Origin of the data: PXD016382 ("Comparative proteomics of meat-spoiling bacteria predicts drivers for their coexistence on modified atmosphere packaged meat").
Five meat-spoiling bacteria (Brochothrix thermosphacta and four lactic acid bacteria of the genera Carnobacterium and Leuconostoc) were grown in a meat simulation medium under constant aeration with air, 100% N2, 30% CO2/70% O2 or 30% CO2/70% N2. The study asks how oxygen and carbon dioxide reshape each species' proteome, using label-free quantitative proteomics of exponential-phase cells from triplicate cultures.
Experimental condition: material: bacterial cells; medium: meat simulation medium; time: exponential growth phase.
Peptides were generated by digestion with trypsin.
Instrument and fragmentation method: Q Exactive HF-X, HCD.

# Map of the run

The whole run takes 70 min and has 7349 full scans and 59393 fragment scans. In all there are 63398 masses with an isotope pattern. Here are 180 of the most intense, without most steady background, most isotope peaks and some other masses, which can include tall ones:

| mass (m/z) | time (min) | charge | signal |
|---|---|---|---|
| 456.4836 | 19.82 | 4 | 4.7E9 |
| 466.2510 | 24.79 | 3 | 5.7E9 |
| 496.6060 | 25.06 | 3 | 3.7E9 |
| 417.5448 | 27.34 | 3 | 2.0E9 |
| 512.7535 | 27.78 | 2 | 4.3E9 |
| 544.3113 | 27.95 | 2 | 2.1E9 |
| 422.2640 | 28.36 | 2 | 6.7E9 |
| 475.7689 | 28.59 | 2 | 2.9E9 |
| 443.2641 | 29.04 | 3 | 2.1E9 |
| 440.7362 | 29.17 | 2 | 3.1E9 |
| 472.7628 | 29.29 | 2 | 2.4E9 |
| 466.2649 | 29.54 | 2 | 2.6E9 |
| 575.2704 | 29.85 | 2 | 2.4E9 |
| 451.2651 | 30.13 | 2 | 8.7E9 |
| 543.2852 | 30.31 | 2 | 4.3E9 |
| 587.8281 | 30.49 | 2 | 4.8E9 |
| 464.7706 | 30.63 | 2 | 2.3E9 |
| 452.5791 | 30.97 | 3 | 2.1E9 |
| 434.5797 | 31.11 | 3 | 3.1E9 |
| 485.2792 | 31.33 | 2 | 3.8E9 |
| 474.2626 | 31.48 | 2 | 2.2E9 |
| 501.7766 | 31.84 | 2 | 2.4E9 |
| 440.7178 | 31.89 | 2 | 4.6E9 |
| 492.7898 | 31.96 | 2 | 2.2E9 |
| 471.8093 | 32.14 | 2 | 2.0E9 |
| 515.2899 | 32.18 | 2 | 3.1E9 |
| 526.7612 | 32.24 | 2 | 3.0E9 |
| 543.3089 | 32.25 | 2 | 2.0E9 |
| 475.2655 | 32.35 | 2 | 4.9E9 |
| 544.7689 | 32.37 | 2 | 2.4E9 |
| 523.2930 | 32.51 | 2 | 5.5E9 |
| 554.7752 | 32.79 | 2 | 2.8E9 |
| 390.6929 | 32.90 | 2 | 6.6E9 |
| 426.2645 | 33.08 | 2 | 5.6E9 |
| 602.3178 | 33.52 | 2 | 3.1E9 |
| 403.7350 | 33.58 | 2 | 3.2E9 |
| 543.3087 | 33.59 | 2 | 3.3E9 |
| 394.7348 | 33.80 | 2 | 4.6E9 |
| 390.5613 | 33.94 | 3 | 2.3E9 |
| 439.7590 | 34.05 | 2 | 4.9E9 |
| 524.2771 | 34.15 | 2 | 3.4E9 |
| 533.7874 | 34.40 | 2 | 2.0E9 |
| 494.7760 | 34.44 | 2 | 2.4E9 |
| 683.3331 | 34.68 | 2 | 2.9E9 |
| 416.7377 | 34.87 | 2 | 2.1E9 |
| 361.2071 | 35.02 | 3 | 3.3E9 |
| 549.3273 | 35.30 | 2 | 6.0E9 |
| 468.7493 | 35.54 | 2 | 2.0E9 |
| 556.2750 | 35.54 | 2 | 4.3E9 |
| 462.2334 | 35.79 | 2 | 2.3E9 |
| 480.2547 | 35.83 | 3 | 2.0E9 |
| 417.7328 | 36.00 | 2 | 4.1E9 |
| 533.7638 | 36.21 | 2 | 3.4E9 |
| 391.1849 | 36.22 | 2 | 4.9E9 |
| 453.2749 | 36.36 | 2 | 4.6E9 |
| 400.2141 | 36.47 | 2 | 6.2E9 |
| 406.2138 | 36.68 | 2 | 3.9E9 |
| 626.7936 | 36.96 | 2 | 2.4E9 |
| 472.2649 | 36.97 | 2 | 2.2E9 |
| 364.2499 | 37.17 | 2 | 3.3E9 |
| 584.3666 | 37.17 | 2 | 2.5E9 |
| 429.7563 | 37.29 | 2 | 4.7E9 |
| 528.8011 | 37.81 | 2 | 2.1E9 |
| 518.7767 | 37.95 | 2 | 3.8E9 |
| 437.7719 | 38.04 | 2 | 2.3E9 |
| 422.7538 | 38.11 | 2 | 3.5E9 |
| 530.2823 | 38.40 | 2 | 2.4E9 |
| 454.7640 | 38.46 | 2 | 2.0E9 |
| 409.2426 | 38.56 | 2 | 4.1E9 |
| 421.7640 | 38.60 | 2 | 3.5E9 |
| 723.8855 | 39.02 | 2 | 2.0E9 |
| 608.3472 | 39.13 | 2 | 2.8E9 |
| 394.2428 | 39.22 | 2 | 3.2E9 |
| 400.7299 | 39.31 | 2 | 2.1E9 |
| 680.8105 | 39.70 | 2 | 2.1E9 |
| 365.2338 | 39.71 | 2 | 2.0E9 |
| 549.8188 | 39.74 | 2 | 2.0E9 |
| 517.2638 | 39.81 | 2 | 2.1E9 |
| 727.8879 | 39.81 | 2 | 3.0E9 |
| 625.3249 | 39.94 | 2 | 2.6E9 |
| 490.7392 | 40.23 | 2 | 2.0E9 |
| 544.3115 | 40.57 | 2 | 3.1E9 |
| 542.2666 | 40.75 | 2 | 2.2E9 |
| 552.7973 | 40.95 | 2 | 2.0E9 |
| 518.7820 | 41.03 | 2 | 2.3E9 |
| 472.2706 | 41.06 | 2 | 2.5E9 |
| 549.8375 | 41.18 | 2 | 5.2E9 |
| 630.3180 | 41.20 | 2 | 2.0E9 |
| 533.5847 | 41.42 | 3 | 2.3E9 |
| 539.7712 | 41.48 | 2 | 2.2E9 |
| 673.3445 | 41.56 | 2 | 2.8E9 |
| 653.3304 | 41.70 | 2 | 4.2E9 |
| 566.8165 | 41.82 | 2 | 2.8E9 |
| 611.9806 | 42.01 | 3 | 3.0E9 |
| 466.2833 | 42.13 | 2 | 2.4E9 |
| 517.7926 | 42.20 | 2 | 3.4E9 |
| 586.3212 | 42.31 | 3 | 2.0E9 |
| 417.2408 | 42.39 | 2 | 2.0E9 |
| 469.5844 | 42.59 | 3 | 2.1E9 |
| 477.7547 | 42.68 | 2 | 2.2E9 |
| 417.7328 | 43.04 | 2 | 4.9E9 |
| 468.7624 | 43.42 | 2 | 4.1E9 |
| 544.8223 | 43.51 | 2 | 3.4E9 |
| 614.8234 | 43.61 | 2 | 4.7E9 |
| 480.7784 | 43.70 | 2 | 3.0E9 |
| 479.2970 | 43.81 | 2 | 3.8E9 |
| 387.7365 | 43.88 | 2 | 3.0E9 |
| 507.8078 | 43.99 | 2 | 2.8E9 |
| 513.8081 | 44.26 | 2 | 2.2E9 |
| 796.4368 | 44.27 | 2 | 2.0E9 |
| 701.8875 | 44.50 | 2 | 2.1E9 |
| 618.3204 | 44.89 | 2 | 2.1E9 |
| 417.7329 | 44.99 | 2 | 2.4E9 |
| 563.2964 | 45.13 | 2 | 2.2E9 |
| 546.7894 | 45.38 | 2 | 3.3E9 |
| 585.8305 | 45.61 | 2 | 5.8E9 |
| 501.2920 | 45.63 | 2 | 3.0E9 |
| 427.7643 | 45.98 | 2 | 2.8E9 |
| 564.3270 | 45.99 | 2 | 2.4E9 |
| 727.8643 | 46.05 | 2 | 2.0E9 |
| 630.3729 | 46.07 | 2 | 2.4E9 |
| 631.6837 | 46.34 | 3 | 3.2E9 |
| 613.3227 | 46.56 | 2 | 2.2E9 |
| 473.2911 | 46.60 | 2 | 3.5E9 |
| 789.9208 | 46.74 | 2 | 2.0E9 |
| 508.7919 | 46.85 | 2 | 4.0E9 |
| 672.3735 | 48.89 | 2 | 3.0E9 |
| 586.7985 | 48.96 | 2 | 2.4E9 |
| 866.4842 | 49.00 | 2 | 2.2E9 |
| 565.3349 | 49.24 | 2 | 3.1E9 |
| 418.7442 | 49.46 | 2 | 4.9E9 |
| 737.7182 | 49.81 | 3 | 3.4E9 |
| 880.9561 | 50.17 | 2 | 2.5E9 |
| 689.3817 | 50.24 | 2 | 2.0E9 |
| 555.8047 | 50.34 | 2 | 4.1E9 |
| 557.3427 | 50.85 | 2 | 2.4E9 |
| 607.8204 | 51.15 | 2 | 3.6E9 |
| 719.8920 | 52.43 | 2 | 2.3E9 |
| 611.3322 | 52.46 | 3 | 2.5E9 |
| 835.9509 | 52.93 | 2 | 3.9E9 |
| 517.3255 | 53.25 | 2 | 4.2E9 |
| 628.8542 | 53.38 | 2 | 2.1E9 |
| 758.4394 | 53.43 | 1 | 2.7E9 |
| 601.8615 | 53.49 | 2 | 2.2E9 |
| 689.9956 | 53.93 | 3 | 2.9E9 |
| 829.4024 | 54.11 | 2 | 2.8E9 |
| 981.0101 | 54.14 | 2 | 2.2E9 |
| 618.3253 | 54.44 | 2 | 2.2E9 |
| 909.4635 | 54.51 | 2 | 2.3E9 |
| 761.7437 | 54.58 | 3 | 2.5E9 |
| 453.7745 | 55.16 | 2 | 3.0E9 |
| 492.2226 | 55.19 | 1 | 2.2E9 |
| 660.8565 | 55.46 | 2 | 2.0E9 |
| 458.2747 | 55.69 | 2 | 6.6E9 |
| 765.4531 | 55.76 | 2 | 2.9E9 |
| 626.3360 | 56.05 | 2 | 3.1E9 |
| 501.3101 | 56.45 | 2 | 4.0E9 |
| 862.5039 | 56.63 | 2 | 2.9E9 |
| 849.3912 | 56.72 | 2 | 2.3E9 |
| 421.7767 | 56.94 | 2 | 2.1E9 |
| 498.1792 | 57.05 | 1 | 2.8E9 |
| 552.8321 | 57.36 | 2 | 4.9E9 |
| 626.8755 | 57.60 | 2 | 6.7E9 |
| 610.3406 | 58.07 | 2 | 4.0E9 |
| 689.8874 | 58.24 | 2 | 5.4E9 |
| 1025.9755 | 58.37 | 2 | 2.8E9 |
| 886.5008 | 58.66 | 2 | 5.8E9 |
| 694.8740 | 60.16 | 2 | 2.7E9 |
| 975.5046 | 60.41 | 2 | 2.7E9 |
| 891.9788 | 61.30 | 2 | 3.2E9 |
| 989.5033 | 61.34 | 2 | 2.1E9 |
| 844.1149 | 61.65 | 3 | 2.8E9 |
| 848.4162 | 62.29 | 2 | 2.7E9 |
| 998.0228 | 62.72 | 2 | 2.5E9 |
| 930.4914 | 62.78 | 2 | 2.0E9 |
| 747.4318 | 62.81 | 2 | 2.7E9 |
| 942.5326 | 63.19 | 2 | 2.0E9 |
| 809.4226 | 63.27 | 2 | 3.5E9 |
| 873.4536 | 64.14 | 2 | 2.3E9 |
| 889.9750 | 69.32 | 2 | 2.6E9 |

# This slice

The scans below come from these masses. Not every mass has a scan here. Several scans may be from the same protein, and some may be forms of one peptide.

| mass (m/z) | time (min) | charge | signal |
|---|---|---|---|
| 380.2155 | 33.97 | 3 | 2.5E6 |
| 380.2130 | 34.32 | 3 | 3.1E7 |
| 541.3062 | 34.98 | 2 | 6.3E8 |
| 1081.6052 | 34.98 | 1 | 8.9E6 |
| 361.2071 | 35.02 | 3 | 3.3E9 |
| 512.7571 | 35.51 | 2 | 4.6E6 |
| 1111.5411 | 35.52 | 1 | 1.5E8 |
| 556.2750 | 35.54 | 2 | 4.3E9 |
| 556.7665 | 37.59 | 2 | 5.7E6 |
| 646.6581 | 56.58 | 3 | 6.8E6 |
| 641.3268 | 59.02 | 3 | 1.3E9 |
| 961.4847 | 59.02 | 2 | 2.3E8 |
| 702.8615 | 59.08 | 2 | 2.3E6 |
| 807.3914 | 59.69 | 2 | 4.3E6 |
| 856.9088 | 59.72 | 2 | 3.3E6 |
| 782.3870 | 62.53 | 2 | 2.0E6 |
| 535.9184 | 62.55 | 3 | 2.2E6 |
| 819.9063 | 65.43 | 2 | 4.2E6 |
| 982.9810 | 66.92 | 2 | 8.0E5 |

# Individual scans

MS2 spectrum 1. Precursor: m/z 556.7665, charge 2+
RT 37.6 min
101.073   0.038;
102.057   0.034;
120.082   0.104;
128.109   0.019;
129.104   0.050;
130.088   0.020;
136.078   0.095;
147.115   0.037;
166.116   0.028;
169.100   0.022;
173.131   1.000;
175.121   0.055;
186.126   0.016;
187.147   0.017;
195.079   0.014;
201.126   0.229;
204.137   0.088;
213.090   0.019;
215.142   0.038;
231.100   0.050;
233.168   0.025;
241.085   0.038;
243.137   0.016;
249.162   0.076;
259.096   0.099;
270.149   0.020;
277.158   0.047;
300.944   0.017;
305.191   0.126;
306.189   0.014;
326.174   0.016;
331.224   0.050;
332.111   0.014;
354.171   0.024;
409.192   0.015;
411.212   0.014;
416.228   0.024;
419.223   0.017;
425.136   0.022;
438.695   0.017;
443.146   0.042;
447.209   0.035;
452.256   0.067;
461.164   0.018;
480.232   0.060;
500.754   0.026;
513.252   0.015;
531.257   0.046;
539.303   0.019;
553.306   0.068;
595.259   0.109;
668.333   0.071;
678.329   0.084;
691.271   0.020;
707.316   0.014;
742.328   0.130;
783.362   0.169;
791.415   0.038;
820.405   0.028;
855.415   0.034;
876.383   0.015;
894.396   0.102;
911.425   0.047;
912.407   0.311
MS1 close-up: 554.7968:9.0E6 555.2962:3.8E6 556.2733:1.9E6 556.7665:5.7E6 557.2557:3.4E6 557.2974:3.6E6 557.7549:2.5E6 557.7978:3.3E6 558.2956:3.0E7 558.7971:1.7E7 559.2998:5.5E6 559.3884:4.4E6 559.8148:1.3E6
Assigned peaks: 147.115 y1; 204.137 y2; 452.256 y4; 553.306 y5; 277.158 y5^2; 668.333 y6; 783.362 y7; 912.407 y8; 513.252 y9^2; 201.126 b2; 129.104 y1-18; 130.088 y1-17; 186.126 y2-18; 894.396 y8-18; 173.131 a2; 215.142 internal LQ[Deamidated]-28; 243.137 internal LQ[Deamidated]; 332.111 internal DDT; 120.082 immonium F
Peptide: SLQ[Deamidated]DDTFTGK
Estimated confidence: high
Protein: 6-phosphogluconate dehydrogenase, decarboxylating (gnd, A0A9Q3XT22)

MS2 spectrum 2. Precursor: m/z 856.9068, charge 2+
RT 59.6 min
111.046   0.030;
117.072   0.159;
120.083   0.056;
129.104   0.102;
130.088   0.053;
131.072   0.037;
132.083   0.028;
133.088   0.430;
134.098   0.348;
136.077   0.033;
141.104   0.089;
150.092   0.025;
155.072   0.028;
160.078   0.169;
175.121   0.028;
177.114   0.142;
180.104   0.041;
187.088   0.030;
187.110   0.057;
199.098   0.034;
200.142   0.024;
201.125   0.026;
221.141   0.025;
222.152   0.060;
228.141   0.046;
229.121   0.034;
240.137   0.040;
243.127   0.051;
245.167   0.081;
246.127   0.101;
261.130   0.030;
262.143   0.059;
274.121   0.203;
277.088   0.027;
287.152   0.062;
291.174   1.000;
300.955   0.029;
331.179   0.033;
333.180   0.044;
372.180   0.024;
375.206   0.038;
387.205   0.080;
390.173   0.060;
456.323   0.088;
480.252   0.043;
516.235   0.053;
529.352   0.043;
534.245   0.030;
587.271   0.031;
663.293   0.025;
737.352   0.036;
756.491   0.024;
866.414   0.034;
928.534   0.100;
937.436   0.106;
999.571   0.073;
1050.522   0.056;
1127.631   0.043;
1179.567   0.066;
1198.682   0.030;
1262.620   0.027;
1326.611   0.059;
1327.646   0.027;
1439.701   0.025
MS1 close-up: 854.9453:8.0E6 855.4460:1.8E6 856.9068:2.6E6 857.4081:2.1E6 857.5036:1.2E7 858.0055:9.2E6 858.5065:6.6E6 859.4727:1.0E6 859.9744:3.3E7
Assigned peaks: 262.143 y2; 333.180 y3; 480.252 y4; 737.352 y6; 866.414 y7; 937.436 y8; 1050.522 y9; 1179.567 y10; 1326.611 y11; 1439.701 y12; 274.121 b2; 387.205 b3; 534.245 b4; 663.293 b5; 516.235 b4-18; 246.127 a2; 390.173 internal LM[Oxidation]E; 120.083 immonium F
Peptide: SWLM[Oxidation]ELAEEQFAKD
Estimated confidence: high
Protein: 6-phosphogluconate dehydrogenase, decarboxylating (gnd, A0A9Q3XT22)

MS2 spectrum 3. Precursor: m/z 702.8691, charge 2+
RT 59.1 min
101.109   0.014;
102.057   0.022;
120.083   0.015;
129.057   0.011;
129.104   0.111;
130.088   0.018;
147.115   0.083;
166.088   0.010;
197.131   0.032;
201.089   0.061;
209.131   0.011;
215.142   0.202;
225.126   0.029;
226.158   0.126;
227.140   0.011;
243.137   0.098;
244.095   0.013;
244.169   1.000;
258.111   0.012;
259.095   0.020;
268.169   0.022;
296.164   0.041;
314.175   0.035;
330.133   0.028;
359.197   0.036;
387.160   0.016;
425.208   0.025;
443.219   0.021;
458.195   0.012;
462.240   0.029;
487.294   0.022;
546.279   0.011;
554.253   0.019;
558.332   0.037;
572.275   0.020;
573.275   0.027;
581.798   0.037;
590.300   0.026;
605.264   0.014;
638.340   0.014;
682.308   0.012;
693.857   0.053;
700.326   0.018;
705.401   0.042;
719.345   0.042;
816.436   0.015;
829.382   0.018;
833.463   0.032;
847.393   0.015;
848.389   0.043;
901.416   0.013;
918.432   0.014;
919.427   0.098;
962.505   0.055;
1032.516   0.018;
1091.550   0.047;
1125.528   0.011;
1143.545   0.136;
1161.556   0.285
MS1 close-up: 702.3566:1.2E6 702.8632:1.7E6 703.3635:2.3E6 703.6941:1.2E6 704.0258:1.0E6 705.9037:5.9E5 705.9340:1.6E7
Assigned peaks: 147.115 y1; 244.169 y2; 359.197 y3; 487.294 y4; 558.332 y5; 705.401 y6; 833.463 y7; 962.505 y8; 1091.550 y9; 546.279 y9^2; 581.798 y10^2; 638.340 y11^2; 243.137 b2; 314.175 b3; 443.219 b4; 700.326 b6; 847.393 b7; 918.432 b8; 1161.556 b10; 129.104 y1-18; 130.088 y1-17; 226.158 y2-18; 227.140 y2-17; 816.436 y7-17; 225.126 b2-18; 296.164 b3-18; 425.208 b4-18; 554.253 b5-18; 682.308 b6-18; 829.382 b7-18; 1143.545 b10-18; 572.275 b10-18^2; 102.057 a1; 215.142 a2; 693.857 precursor-18^2; 201.089 internal AE; 258.111 internal EQ; 259.095 internal EE; 330.133 internal AEE; 458.195 internal AEEQ; 462.240 internal FAKD; 101.109 immonium K; 120.083 immonium F
Peptide: ELAEEQFAKDPK
Estimated confidence: fairly high
Protein: 6-phosphogluconate dehydrogenase, decarboxylating (gnd, A0A9Q3XT22)

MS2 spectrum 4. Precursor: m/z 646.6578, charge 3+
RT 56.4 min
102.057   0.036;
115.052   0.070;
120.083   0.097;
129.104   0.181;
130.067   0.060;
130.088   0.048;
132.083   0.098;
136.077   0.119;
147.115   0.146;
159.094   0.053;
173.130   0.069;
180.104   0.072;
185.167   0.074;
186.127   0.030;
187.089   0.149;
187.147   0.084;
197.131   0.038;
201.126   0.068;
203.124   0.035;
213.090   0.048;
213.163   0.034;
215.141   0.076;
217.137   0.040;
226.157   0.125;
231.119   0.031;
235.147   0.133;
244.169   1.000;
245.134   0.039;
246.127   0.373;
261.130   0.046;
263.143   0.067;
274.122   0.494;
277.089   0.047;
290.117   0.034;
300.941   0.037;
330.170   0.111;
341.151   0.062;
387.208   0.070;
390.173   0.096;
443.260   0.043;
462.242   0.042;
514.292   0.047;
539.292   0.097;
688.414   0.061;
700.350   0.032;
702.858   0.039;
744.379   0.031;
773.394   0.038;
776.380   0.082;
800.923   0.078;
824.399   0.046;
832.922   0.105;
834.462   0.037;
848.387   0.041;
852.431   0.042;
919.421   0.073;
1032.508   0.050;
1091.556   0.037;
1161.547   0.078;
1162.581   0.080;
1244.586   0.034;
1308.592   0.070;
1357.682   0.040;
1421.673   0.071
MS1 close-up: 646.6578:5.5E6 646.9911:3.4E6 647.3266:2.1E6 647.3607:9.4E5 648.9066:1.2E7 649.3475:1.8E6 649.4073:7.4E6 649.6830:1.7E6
Compared with scan 2, the neutral mass is about 225.15 Da heavier. The peaks in common include scan 2's b2 and b3. Shifted by that mass: that scan's y7 to 1091.556 (y9 here), y8 to 1162.581 (y10 here).
Assigned peaks: 147.115 y1; 244.169 y2; 180.104 y3^2; 1091.556 y9; 1162.581 y10; 702.858 y12^2; 776.380 y13^2; 832.922 y14^2; 274.122 b2; 387.208 b3; 129.104 y1-18; 130.088 y1-17; 226.157 y2-18; 235.147 y4-18^2; 744.379 y13-64^2; 800.923 y14-64^2; 246.127 a2; 213.090 internal DP; 261.130 internal LM[Oxidation]; 277.089 internal M[Oxidation]E; 390.173 internal LM[Oxidation]E; 462.242 internal FAKD; 102.057 immonium E; 120.083 immonium F; 159.094 immonium W
Peptide: SWLM[Oxidation]ELAEEQFAKDPK
Estimated confidence: fairly high
Protein: 6-phosphogluconate dehydrogenase, decarboxylating (gnd, A0A9Q3XT22)

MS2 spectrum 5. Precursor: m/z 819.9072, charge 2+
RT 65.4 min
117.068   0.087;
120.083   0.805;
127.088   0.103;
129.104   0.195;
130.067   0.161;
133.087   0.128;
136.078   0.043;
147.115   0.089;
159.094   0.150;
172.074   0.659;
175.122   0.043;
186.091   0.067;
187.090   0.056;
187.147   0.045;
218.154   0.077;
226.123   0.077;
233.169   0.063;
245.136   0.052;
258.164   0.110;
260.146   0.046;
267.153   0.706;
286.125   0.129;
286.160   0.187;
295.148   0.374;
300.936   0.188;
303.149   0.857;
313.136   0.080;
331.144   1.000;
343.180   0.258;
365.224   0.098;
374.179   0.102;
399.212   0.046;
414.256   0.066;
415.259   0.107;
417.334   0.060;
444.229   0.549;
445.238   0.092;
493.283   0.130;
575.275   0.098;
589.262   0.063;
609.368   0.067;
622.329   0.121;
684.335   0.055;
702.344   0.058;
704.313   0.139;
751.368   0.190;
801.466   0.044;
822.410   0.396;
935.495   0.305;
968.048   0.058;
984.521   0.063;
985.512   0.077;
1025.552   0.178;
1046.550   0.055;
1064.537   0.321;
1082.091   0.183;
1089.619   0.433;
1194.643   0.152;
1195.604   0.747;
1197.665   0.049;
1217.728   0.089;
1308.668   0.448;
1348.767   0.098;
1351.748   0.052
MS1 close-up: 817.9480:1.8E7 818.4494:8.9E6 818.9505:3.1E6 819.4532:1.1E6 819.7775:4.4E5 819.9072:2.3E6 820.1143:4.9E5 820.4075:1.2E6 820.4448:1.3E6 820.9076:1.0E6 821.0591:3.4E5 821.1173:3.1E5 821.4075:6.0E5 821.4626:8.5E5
Assigned peaks: 147.115 y1; 218.154 y2; 365.224 y3; 493.283 y4; 622.329 y5; 751.368 y6; 822.410 y7; 935.495 y8; 1064.537 y9; 1308.668 y11; 331.144 b2; 444.229 b3; 575.275 b4; 704.313 b5; 129.104 y1-18; 313.136 b2-18; 117.068 a1; 303.149 a2; 245.136 internal LM; 374.179 internal LME; 120.083 immonium F; 159.094 immonium W
Peptide: [Carbamidomethyl]-SWLMELAEEQFAK
Estimated confidence: medium
Protein: 6-phosphogluconate dehydrogenase, decarboxylating (gnd, A0A9Q3XT22), if the peptide is right

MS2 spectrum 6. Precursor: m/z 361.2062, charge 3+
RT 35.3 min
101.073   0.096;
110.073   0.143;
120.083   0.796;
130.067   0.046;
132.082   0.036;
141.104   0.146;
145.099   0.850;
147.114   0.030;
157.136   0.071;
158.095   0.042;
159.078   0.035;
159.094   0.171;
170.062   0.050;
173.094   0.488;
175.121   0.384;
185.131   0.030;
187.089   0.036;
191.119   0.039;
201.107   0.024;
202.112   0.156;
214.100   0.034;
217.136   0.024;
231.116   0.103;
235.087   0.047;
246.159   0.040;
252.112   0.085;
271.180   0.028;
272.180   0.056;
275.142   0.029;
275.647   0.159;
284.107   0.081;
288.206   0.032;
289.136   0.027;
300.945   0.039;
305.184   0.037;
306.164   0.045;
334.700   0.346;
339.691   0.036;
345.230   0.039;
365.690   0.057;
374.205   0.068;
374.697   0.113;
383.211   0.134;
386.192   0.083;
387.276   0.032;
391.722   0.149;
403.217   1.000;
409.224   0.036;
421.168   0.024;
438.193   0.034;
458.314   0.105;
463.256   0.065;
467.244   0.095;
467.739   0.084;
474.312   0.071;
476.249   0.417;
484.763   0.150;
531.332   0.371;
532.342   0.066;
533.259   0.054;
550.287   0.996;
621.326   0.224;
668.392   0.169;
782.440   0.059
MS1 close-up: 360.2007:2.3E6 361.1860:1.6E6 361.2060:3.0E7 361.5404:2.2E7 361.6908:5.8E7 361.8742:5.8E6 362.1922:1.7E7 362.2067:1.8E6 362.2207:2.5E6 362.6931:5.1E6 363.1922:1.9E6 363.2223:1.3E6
Assigned peaks: 175.121 y1; 288.206 y2; 387.276 y3; 474.312 y4; 531.332 y5; 668.392 y6; 334.700 y6^2; 782.440 y7; 391.722 y7^2; 484.763 y8^2; 158.095 y1-17; 271.180 y2-17; 383.211 y7-17^2; 476.249 y8-17^2; 272.180 a2; 438.193 internal WNH; 110.073 immonium H; 159.094 immonium W
Peptide: LWNHGSVIR
Estimated confidence: high
Protein: 6-phosphogluconate dehydrogenase, decarboxylating (gnd, A0A9Q3XT22)

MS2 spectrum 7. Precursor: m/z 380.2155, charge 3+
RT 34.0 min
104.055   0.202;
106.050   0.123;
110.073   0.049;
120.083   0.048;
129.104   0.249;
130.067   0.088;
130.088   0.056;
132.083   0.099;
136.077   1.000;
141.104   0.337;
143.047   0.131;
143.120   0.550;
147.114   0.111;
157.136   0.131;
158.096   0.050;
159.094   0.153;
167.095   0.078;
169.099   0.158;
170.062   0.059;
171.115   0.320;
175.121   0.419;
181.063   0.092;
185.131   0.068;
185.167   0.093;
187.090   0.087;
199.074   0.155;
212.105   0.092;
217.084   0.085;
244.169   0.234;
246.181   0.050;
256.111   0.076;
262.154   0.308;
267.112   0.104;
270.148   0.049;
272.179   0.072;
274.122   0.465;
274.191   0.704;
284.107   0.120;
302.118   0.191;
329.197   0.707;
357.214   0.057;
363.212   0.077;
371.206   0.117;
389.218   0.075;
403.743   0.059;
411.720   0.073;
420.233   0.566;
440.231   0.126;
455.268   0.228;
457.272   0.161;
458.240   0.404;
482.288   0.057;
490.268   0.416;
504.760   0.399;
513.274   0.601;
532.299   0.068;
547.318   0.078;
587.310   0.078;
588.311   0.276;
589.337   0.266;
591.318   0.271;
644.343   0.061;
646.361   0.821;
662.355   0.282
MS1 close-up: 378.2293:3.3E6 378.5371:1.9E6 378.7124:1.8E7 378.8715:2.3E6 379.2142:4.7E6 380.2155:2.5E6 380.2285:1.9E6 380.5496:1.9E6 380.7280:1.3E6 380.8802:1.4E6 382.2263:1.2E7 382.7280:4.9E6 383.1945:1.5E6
Assigned peaks: none
Peptide: unassigned

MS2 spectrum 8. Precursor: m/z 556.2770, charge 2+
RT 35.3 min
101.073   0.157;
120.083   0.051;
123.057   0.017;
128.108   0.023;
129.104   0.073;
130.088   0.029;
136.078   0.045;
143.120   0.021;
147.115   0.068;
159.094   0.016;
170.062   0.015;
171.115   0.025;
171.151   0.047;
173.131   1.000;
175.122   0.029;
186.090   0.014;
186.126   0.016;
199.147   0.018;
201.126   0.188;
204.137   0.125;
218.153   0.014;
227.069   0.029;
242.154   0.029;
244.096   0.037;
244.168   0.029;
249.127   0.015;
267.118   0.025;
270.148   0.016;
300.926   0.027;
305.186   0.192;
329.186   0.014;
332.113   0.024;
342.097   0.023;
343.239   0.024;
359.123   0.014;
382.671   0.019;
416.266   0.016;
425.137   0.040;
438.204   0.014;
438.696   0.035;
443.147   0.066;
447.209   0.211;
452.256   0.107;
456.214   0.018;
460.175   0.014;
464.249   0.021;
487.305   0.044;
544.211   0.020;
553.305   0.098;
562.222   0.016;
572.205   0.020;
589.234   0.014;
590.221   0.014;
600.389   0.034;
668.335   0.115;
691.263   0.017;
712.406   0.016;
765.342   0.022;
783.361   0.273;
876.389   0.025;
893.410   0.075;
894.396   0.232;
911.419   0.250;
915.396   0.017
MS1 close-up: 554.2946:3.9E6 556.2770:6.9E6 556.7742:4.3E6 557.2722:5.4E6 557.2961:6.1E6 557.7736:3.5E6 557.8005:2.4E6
Against scan 1, this peptide measures about 0.98 Da lighter. Shared peaks include scan 1's b2, y1, y2, y4, y5, y6 and y7. Shifted by that mass: scan 1's y8 to 911.419.
Assigned peaks: 147.115 y1; 204.137 y2; 305.186 y3; 452.256 y4; 553.305 y5; 668.335 y6; 783.361 y7; 911.419 y8; 456.214 y8^2; 201.126 b2; 329.186 b3; 129.104 y1-18; 130.088 y1-17; 186.126 y2-18; 893.410 y8-18; 894.396 y8-17; 447.209 y8-18^2; 173.131 a2; 242.154 internal LQ; 244.096 internal QD; 249.127 internal TF; 332.113 internal DDT; 359.123 internal QDD; 460.175 internal QDDT; 101.073 immonium Q; 120.083 immonium F
Peptide: SLQDDTFTGK
Estimated confidence: high
Protein: 6-phosphogluconate dehydrogenase, decarboxylating (gnd, A0A9Q3XT22)

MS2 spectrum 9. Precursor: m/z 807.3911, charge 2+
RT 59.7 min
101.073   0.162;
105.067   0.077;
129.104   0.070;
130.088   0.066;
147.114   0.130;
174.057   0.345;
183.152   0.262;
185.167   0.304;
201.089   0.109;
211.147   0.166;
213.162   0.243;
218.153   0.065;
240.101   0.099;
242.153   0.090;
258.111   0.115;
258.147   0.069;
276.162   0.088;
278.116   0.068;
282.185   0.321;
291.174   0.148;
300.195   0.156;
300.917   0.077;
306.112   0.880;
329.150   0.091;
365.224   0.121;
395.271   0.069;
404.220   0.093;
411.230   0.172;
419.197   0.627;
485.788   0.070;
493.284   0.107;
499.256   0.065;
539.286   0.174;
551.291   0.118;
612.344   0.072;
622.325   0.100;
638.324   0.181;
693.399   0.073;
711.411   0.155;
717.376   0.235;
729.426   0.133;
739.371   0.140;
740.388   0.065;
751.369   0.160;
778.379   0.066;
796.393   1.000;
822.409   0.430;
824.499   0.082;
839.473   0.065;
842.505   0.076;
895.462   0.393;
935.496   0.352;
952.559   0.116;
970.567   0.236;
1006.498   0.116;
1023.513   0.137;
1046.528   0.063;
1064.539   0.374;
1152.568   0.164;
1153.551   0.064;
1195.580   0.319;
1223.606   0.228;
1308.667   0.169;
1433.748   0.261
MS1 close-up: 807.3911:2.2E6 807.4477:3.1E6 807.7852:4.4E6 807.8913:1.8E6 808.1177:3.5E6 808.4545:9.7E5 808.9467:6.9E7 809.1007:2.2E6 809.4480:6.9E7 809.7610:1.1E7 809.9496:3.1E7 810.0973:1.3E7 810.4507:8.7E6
Assigned peaks: 147.114 y1; 218.153 y2; 365.224 y3; 493.284 y4; 622.325 y5; 751.369 y6; 822.409 y7; 935.496 y8; 1064.539 y9; 1195.580 y10; 1308.667 y11; 306.112 b2; 419.197 b3; 129.104 y1-18; 130.088 y1-17; 1046.528 y9-18; 278.116 a2; 101.073 immonium Q
Peptide: SW[Dioxidation]LMELAEEQFAK
Estimated confidence: fairly high
Protein: 6-phosphogluconate dehydrogenase, decarboxylating (gnd, A0A9Q3XT22)

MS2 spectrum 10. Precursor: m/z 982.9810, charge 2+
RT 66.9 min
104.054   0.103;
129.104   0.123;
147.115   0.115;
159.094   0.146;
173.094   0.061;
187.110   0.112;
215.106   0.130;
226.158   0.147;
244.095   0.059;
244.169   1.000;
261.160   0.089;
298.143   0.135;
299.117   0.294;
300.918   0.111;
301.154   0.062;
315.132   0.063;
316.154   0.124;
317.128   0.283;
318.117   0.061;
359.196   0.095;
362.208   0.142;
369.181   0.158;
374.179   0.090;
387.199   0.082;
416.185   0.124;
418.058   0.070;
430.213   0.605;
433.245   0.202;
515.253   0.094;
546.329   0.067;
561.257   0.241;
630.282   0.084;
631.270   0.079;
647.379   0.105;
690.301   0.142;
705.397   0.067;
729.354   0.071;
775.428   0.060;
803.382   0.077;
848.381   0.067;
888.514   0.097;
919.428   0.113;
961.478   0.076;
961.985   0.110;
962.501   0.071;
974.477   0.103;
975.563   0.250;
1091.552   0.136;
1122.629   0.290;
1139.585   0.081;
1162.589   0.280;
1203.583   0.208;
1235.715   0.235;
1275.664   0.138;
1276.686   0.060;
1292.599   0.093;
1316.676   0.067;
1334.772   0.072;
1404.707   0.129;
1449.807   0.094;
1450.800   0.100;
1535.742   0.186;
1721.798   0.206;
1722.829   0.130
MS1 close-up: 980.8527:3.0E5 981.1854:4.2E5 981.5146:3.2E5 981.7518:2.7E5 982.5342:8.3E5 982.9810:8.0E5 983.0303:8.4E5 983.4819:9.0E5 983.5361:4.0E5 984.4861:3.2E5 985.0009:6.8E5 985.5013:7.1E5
Relative to scan 4, this peptide measures about 27.00 Da heavier. Recurring here: scan 4's y1, y2, y9 and y10.
Assigned peaks: 147.115 y1; 244.169 y2; 359.196 y3; 705.397 y6; 962.501 y8; 1091.552 y9; 1162.589 y10; 1275.664 y11; 1404.707 y12; 1535.742 y13; 317.128 b2; 430.213 b3; 561.257 b4; 690.301 b5; 803.382 b6; 1721.798 b14; 129.104 y1-18; 226.158 y2-18; 299.117 b2-18; 974.477 precursor-17^2; 374.179 internal LME; 104.054 immonium M; 159.094 immonium W
Peptide: [Carbamyl]-SWLMELAEEQFAKDPK
Estimated confidence: fairly high
Protein: 6-phosphogluconate dehydrogenase, decarboxylating (gnd, A0A9Q3XT22)

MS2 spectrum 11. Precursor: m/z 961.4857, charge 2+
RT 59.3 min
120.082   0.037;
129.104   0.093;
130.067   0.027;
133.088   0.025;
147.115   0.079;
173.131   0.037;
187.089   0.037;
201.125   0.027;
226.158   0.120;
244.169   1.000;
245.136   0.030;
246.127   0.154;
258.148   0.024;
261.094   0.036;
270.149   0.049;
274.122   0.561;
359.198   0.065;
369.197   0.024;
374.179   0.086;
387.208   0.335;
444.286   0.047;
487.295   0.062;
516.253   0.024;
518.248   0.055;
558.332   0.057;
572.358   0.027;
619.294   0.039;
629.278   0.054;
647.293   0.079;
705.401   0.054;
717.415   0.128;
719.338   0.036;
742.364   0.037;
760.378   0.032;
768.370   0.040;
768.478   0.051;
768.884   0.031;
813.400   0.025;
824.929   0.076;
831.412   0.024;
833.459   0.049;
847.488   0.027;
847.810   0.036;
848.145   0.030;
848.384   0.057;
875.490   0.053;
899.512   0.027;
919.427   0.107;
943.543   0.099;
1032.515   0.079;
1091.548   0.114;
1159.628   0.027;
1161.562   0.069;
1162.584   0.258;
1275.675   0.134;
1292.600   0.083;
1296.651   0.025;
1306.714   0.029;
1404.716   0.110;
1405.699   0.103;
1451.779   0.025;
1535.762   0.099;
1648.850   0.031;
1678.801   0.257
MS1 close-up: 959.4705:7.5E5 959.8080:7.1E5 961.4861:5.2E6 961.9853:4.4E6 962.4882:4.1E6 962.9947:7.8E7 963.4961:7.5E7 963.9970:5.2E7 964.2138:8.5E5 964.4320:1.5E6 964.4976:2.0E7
Compared with scan 4, this peptide measures about 15.99 Da lighter. Recurring here: scan 4's b2, b3, y1, y2, y9 and y10. Moved by the same mass, divided by the ion's charge: that scan's y14^2 to 824.929.
Assigned peaks: 147.115 y1; 244.169 y2; 359.198 y3; 487.295 y4; 558.332 y5; 705.401 y6; 833.459 y7; 1091.548 y9; 1162.584 y10; 1275.675 y11; 1404.716 y12; 1535.762 y13; 1648.850 y14; 824.929 y14^2; 274.122 b2; 387.208 b3; 518.248 b4; 647.293 b5; 760.378 b6; 831.412 b7; 1678.801 b14; 129.104 y1-18; 226.158 y2-18; 369.197 b3-18; 629.278 b5-18; 742.364 b6-18; 813.400 b7-18; 246.127 a2; 619.294 a5; 245.136 internal LM; 261.094 internal ME; 374.179 internal LME; 120.082 immonium F
Peptide: SWLMELAEEQFAKDPK
Estimated confidence: high
Protein: 6-phosphogluconate dehydrogenase, decarboxylating (gnd, A0A9Q3XT22)

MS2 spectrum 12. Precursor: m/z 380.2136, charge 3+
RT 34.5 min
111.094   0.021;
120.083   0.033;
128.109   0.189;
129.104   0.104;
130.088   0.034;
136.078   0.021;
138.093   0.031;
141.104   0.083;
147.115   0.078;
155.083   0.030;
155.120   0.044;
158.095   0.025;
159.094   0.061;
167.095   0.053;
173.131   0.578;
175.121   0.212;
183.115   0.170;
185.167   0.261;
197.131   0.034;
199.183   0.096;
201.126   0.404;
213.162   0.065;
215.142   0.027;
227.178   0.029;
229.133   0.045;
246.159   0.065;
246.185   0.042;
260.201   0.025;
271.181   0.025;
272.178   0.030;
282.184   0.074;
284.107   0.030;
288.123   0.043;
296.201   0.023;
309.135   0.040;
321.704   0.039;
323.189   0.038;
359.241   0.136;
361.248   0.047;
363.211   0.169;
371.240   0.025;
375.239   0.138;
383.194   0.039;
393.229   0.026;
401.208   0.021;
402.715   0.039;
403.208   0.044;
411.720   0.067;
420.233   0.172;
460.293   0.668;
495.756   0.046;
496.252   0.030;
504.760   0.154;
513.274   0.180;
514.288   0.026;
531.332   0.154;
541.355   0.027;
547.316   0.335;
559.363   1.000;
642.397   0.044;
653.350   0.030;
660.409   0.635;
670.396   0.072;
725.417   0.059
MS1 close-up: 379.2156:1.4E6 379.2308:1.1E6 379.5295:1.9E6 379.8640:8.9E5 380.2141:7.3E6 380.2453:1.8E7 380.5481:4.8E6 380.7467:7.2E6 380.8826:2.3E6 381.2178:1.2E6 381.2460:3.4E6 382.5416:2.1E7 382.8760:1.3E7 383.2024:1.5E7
Relative to scan 6, the neutral mass is about 57.02 Da heavier. The peaks in common include scan 6's y1 and y5. Moved by the same mass, divided by the ion's charge: scan 6's y6 to 725.417, y6^2 to 363.211, y7^2 to 420.233, y8^2 to 513.274.
Assigned peaks: 175.121 y1; 531.332 y5; 725.417 y6; 363.211 y6^2; 420.233 y7^2; 513.274 y8^2; 158.095 y1-17; 271.181 y2-17; 411.720 y7-17^2; 504.760 y8-17^2; 272.178 a2; 159.094 immonium W
Peptide: LWNH[Carbamidomethyl]GSVIR
Estimated confidence: medium
Protein: 6-phosphogluconate dehydrogenase, decarboxylating (gnd, A0A9Q3XT22), if the peptide is right

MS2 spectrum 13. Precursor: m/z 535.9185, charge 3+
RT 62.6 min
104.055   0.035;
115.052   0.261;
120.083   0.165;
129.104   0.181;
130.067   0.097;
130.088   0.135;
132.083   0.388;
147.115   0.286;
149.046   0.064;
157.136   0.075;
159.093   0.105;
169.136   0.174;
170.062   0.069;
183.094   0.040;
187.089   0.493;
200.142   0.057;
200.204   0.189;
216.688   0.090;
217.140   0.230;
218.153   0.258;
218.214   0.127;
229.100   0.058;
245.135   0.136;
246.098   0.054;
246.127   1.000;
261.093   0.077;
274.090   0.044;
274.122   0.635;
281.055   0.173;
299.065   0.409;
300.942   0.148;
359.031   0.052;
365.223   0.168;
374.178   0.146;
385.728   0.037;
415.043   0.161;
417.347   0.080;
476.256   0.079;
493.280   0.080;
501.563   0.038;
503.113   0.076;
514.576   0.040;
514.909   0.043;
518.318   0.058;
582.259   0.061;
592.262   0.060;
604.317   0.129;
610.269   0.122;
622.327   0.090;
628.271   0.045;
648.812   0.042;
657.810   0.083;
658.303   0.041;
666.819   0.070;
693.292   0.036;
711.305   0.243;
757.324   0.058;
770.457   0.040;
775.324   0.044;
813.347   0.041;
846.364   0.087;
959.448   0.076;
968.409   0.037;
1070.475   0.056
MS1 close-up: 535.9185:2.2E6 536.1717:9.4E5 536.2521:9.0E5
Relative to scan 9, the neutral mass is about 8.03 Da lighter. The peaks in common include that scan's y1, y2, y3, y4 and y5.
Assigned peaks: 147.115 y1; 218.153 y2; 365.223 y3; 493.280 y4; 622.327 y5; 775.324 y6; 846.364 y7; 959.448 y8; 610.269 y10^2; 666.819 y11^2; 274.122 b2; 129.104 y1-18; 130.088 y1-17; 200.142 y2-18; 476.256 y4-17; 604.317 y5-18; 757.324 y6-18; 1070.475 y9-18; 657.810 y11-18^2; 658.303 y11-17^2; 246.127 a2; 217.140 internal LM-28; 245.135 internal LM; 261.093 internal ME; 374.178 internal LME; 104.055 immonium M; 120.083 immonium F; 159.093 immonium W
Peptide: SWLMELAEEQFAK + an aluminium ion in place of three protons (+23.958 Da) (site open)
Estimated confidence: fairly high
Protein: 6-phosphogluconate dehydrogenase, decarboxylating (gnd, A0A9Q3XT22)

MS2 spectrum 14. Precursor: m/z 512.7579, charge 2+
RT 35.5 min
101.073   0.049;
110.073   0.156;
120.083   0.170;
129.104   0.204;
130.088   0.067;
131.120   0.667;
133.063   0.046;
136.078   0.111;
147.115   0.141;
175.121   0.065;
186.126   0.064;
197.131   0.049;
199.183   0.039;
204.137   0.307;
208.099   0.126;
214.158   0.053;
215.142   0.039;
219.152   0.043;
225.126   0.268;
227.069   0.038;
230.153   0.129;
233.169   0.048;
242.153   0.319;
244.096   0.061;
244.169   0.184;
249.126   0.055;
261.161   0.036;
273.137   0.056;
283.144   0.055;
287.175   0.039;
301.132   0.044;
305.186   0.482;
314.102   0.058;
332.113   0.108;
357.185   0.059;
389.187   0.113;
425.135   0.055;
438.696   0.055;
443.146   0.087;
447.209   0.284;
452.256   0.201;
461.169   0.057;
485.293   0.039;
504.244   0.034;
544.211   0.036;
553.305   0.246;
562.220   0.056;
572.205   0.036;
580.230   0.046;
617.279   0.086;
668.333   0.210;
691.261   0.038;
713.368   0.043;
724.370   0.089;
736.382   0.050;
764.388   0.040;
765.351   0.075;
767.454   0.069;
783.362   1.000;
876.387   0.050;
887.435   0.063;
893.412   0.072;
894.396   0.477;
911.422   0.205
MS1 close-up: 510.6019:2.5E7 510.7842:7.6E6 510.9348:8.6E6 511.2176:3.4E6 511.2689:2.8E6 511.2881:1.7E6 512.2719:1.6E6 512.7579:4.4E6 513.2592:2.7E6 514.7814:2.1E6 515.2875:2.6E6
Against scan 8, this peptide measures about 87.04 Da lighter. The two peak together, so the shorter may have broken off the longer in the ion source. Shared peaks include that scan's y1, y2, y3, y4, y5, y6, y7 and y8. Shifted by that mass: scan 8's b3 to 242.153 (b2 here).
Assigned peaks: 147.115 y1; 204.137 y2; 305.186 y3; 452.256 y4; 553.305 y5; 668.333 y6; 783.362 y7; 911.422 y8; 242.153 b2; 357.185 b3; 129.104 y1-18; 130.088 y1-17; 186.126 y2-18; 287.175 y3-18; 765.351 y7-18; 893.412 y8-18; 894.396 y8-17; 447.209 y8-18^2; 225.126 b2-17; 214.158 a2; 504.244 precursor-17^2; 244.096 internal QD; 249.126 internal TF; 314.102 internal DDT-18; 332.113 internal DDT; 101.073 immonium Q; 120.083 immonium F
Peptide: LQDDTFTGK
Estimated confidence: high
Protein: 6-phosphogluconate dehydrogenase, decarboxylating (gnd, A0A9Q3XT22)

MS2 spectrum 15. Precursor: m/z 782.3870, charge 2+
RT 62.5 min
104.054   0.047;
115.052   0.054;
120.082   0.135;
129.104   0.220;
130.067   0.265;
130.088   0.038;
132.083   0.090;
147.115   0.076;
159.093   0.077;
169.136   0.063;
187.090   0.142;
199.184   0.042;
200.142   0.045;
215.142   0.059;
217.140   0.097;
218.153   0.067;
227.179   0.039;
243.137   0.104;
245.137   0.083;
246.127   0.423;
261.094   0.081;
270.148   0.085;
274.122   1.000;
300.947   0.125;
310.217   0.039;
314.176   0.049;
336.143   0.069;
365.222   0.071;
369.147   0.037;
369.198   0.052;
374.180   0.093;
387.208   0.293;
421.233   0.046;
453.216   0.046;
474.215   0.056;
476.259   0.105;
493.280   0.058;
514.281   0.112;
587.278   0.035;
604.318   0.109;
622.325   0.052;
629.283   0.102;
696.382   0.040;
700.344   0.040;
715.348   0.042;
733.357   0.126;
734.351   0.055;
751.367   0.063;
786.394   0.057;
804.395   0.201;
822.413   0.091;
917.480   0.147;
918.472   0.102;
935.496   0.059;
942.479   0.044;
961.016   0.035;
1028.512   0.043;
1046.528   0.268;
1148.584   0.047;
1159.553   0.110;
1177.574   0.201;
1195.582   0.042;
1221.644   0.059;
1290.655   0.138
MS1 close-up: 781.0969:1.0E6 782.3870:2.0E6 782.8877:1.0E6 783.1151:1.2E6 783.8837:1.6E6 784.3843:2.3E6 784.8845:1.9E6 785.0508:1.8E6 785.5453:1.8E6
Against scan 13, this peptide measures about 41.97 Da lighter. Shared peaks include scan 13's b2, y1, y2, y3, y4 and y5. Shifted by that mass: scan 13's y6 to 733.357, y7 to 804.395, y8 to 917.480.
Assigned peaks: 147.115 y1; 218.153 y2; 365.222 y3; 493.280 y4; 622.325 y5; 733.357 y6; 804.395 y7; 917.480 y8; 1046.528 y9; 1177.574 y10; 1290.655 y11; 274.122 b2; 387.208 b3; 129.104 y1-18; 130.088 y1-17; 200.142 y2-18; 476.259 y4-17; 604.318 y5-18; 715.348 y6-18; 786.394 y7-18; 1028.512 y9-18; 1159.553 y10-18; 369.198 b3-18; 629.283 b5-18; 246.127 a2; 215.142 internal EL-28; 217.140 internal LM-28; 243.137 internal EL; 245.137 internal LM; 261.094 internal ME; 314.176 internal ELA; 369.147 internal E[Dehydrated]EQ; 374.180 internal LME; 104.054 immonium M; 120.082 immonium F; 159.093 immonium W
Peptide: SWLMELAE[Dehydrated]EQFAK
Estimated confidence: medium
Runners-up: SWLMELAEE[Dehydrated]QFAK, very low; SWLME[Dehydrated]LAEEQFAK, very low
The fragments leave the site open.
Protein: 6-phosphogluconate dehydrogenase, decarboxylating (gnd, A0A9Q3XT22)

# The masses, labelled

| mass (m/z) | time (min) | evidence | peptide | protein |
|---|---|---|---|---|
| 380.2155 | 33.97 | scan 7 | unknown | - |
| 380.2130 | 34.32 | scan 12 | LWNH[Carbamidomethyl]GSVIR (uncertain) | gnd, if the peptide is right |
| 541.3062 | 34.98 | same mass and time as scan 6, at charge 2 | LWNHGSVIR | gnd |
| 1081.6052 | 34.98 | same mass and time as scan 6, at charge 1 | LWNHGSVIR | gnd |
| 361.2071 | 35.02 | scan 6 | LWNHGSVIR | gnd |
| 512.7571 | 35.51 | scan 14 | LQDDTFTGK | gnd |
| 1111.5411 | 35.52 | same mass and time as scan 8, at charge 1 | SLQDDTFTGK | gnd |
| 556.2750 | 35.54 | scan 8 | SLQDDTFTGK | gnd |
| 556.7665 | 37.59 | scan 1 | SLQ[Deamidated]DDTFTGK | gnd |
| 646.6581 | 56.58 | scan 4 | SWLM[Oxidation]ELAEEQFAKDPK | gnd |
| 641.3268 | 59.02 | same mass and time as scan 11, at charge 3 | SWLMELAEEQFAKDPK | gnd |
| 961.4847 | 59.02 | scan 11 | SWLMELAEEQFAKDPK | gnd |
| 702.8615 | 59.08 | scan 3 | ELAEEQFAKDPK | gnd |
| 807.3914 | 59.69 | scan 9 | SW[Dioxidation]LMELAEEQFAK | gnd |
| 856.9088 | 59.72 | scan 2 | SWLM[Oxidation]ELAEEQFAKD | gnd |
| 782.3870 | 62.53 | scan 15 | SWLMELAE[Dehydrated]EQFAK (site uncertain) | gnd |
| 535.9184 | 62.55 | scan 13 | SWLMELAEEQFAK with an aluminium ion in place of three protons (+23.958 Da); the site is not settled | gnd |
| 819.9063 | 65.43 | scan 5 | [Carbamidomethyl]-SWLMELAEEQFAK (uncertain) | gnd, if the peptide is right |
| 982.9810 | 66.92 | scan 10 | [Carbamyl]-SWLMELAEEQFAKDPK | gnd |

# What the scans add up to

- Scans 1, 2, 3, 4, 6, 8, 9, 10, 11, 13, 14 and 15: 7 peptides of 6-phosphogluconate dehydrogenase, decarboxylating (gnd, A0A9Q3XT22). These scans cover residues 210-234 and 275-284 of its 302 residues. Scans 5 and 12 may belong here too.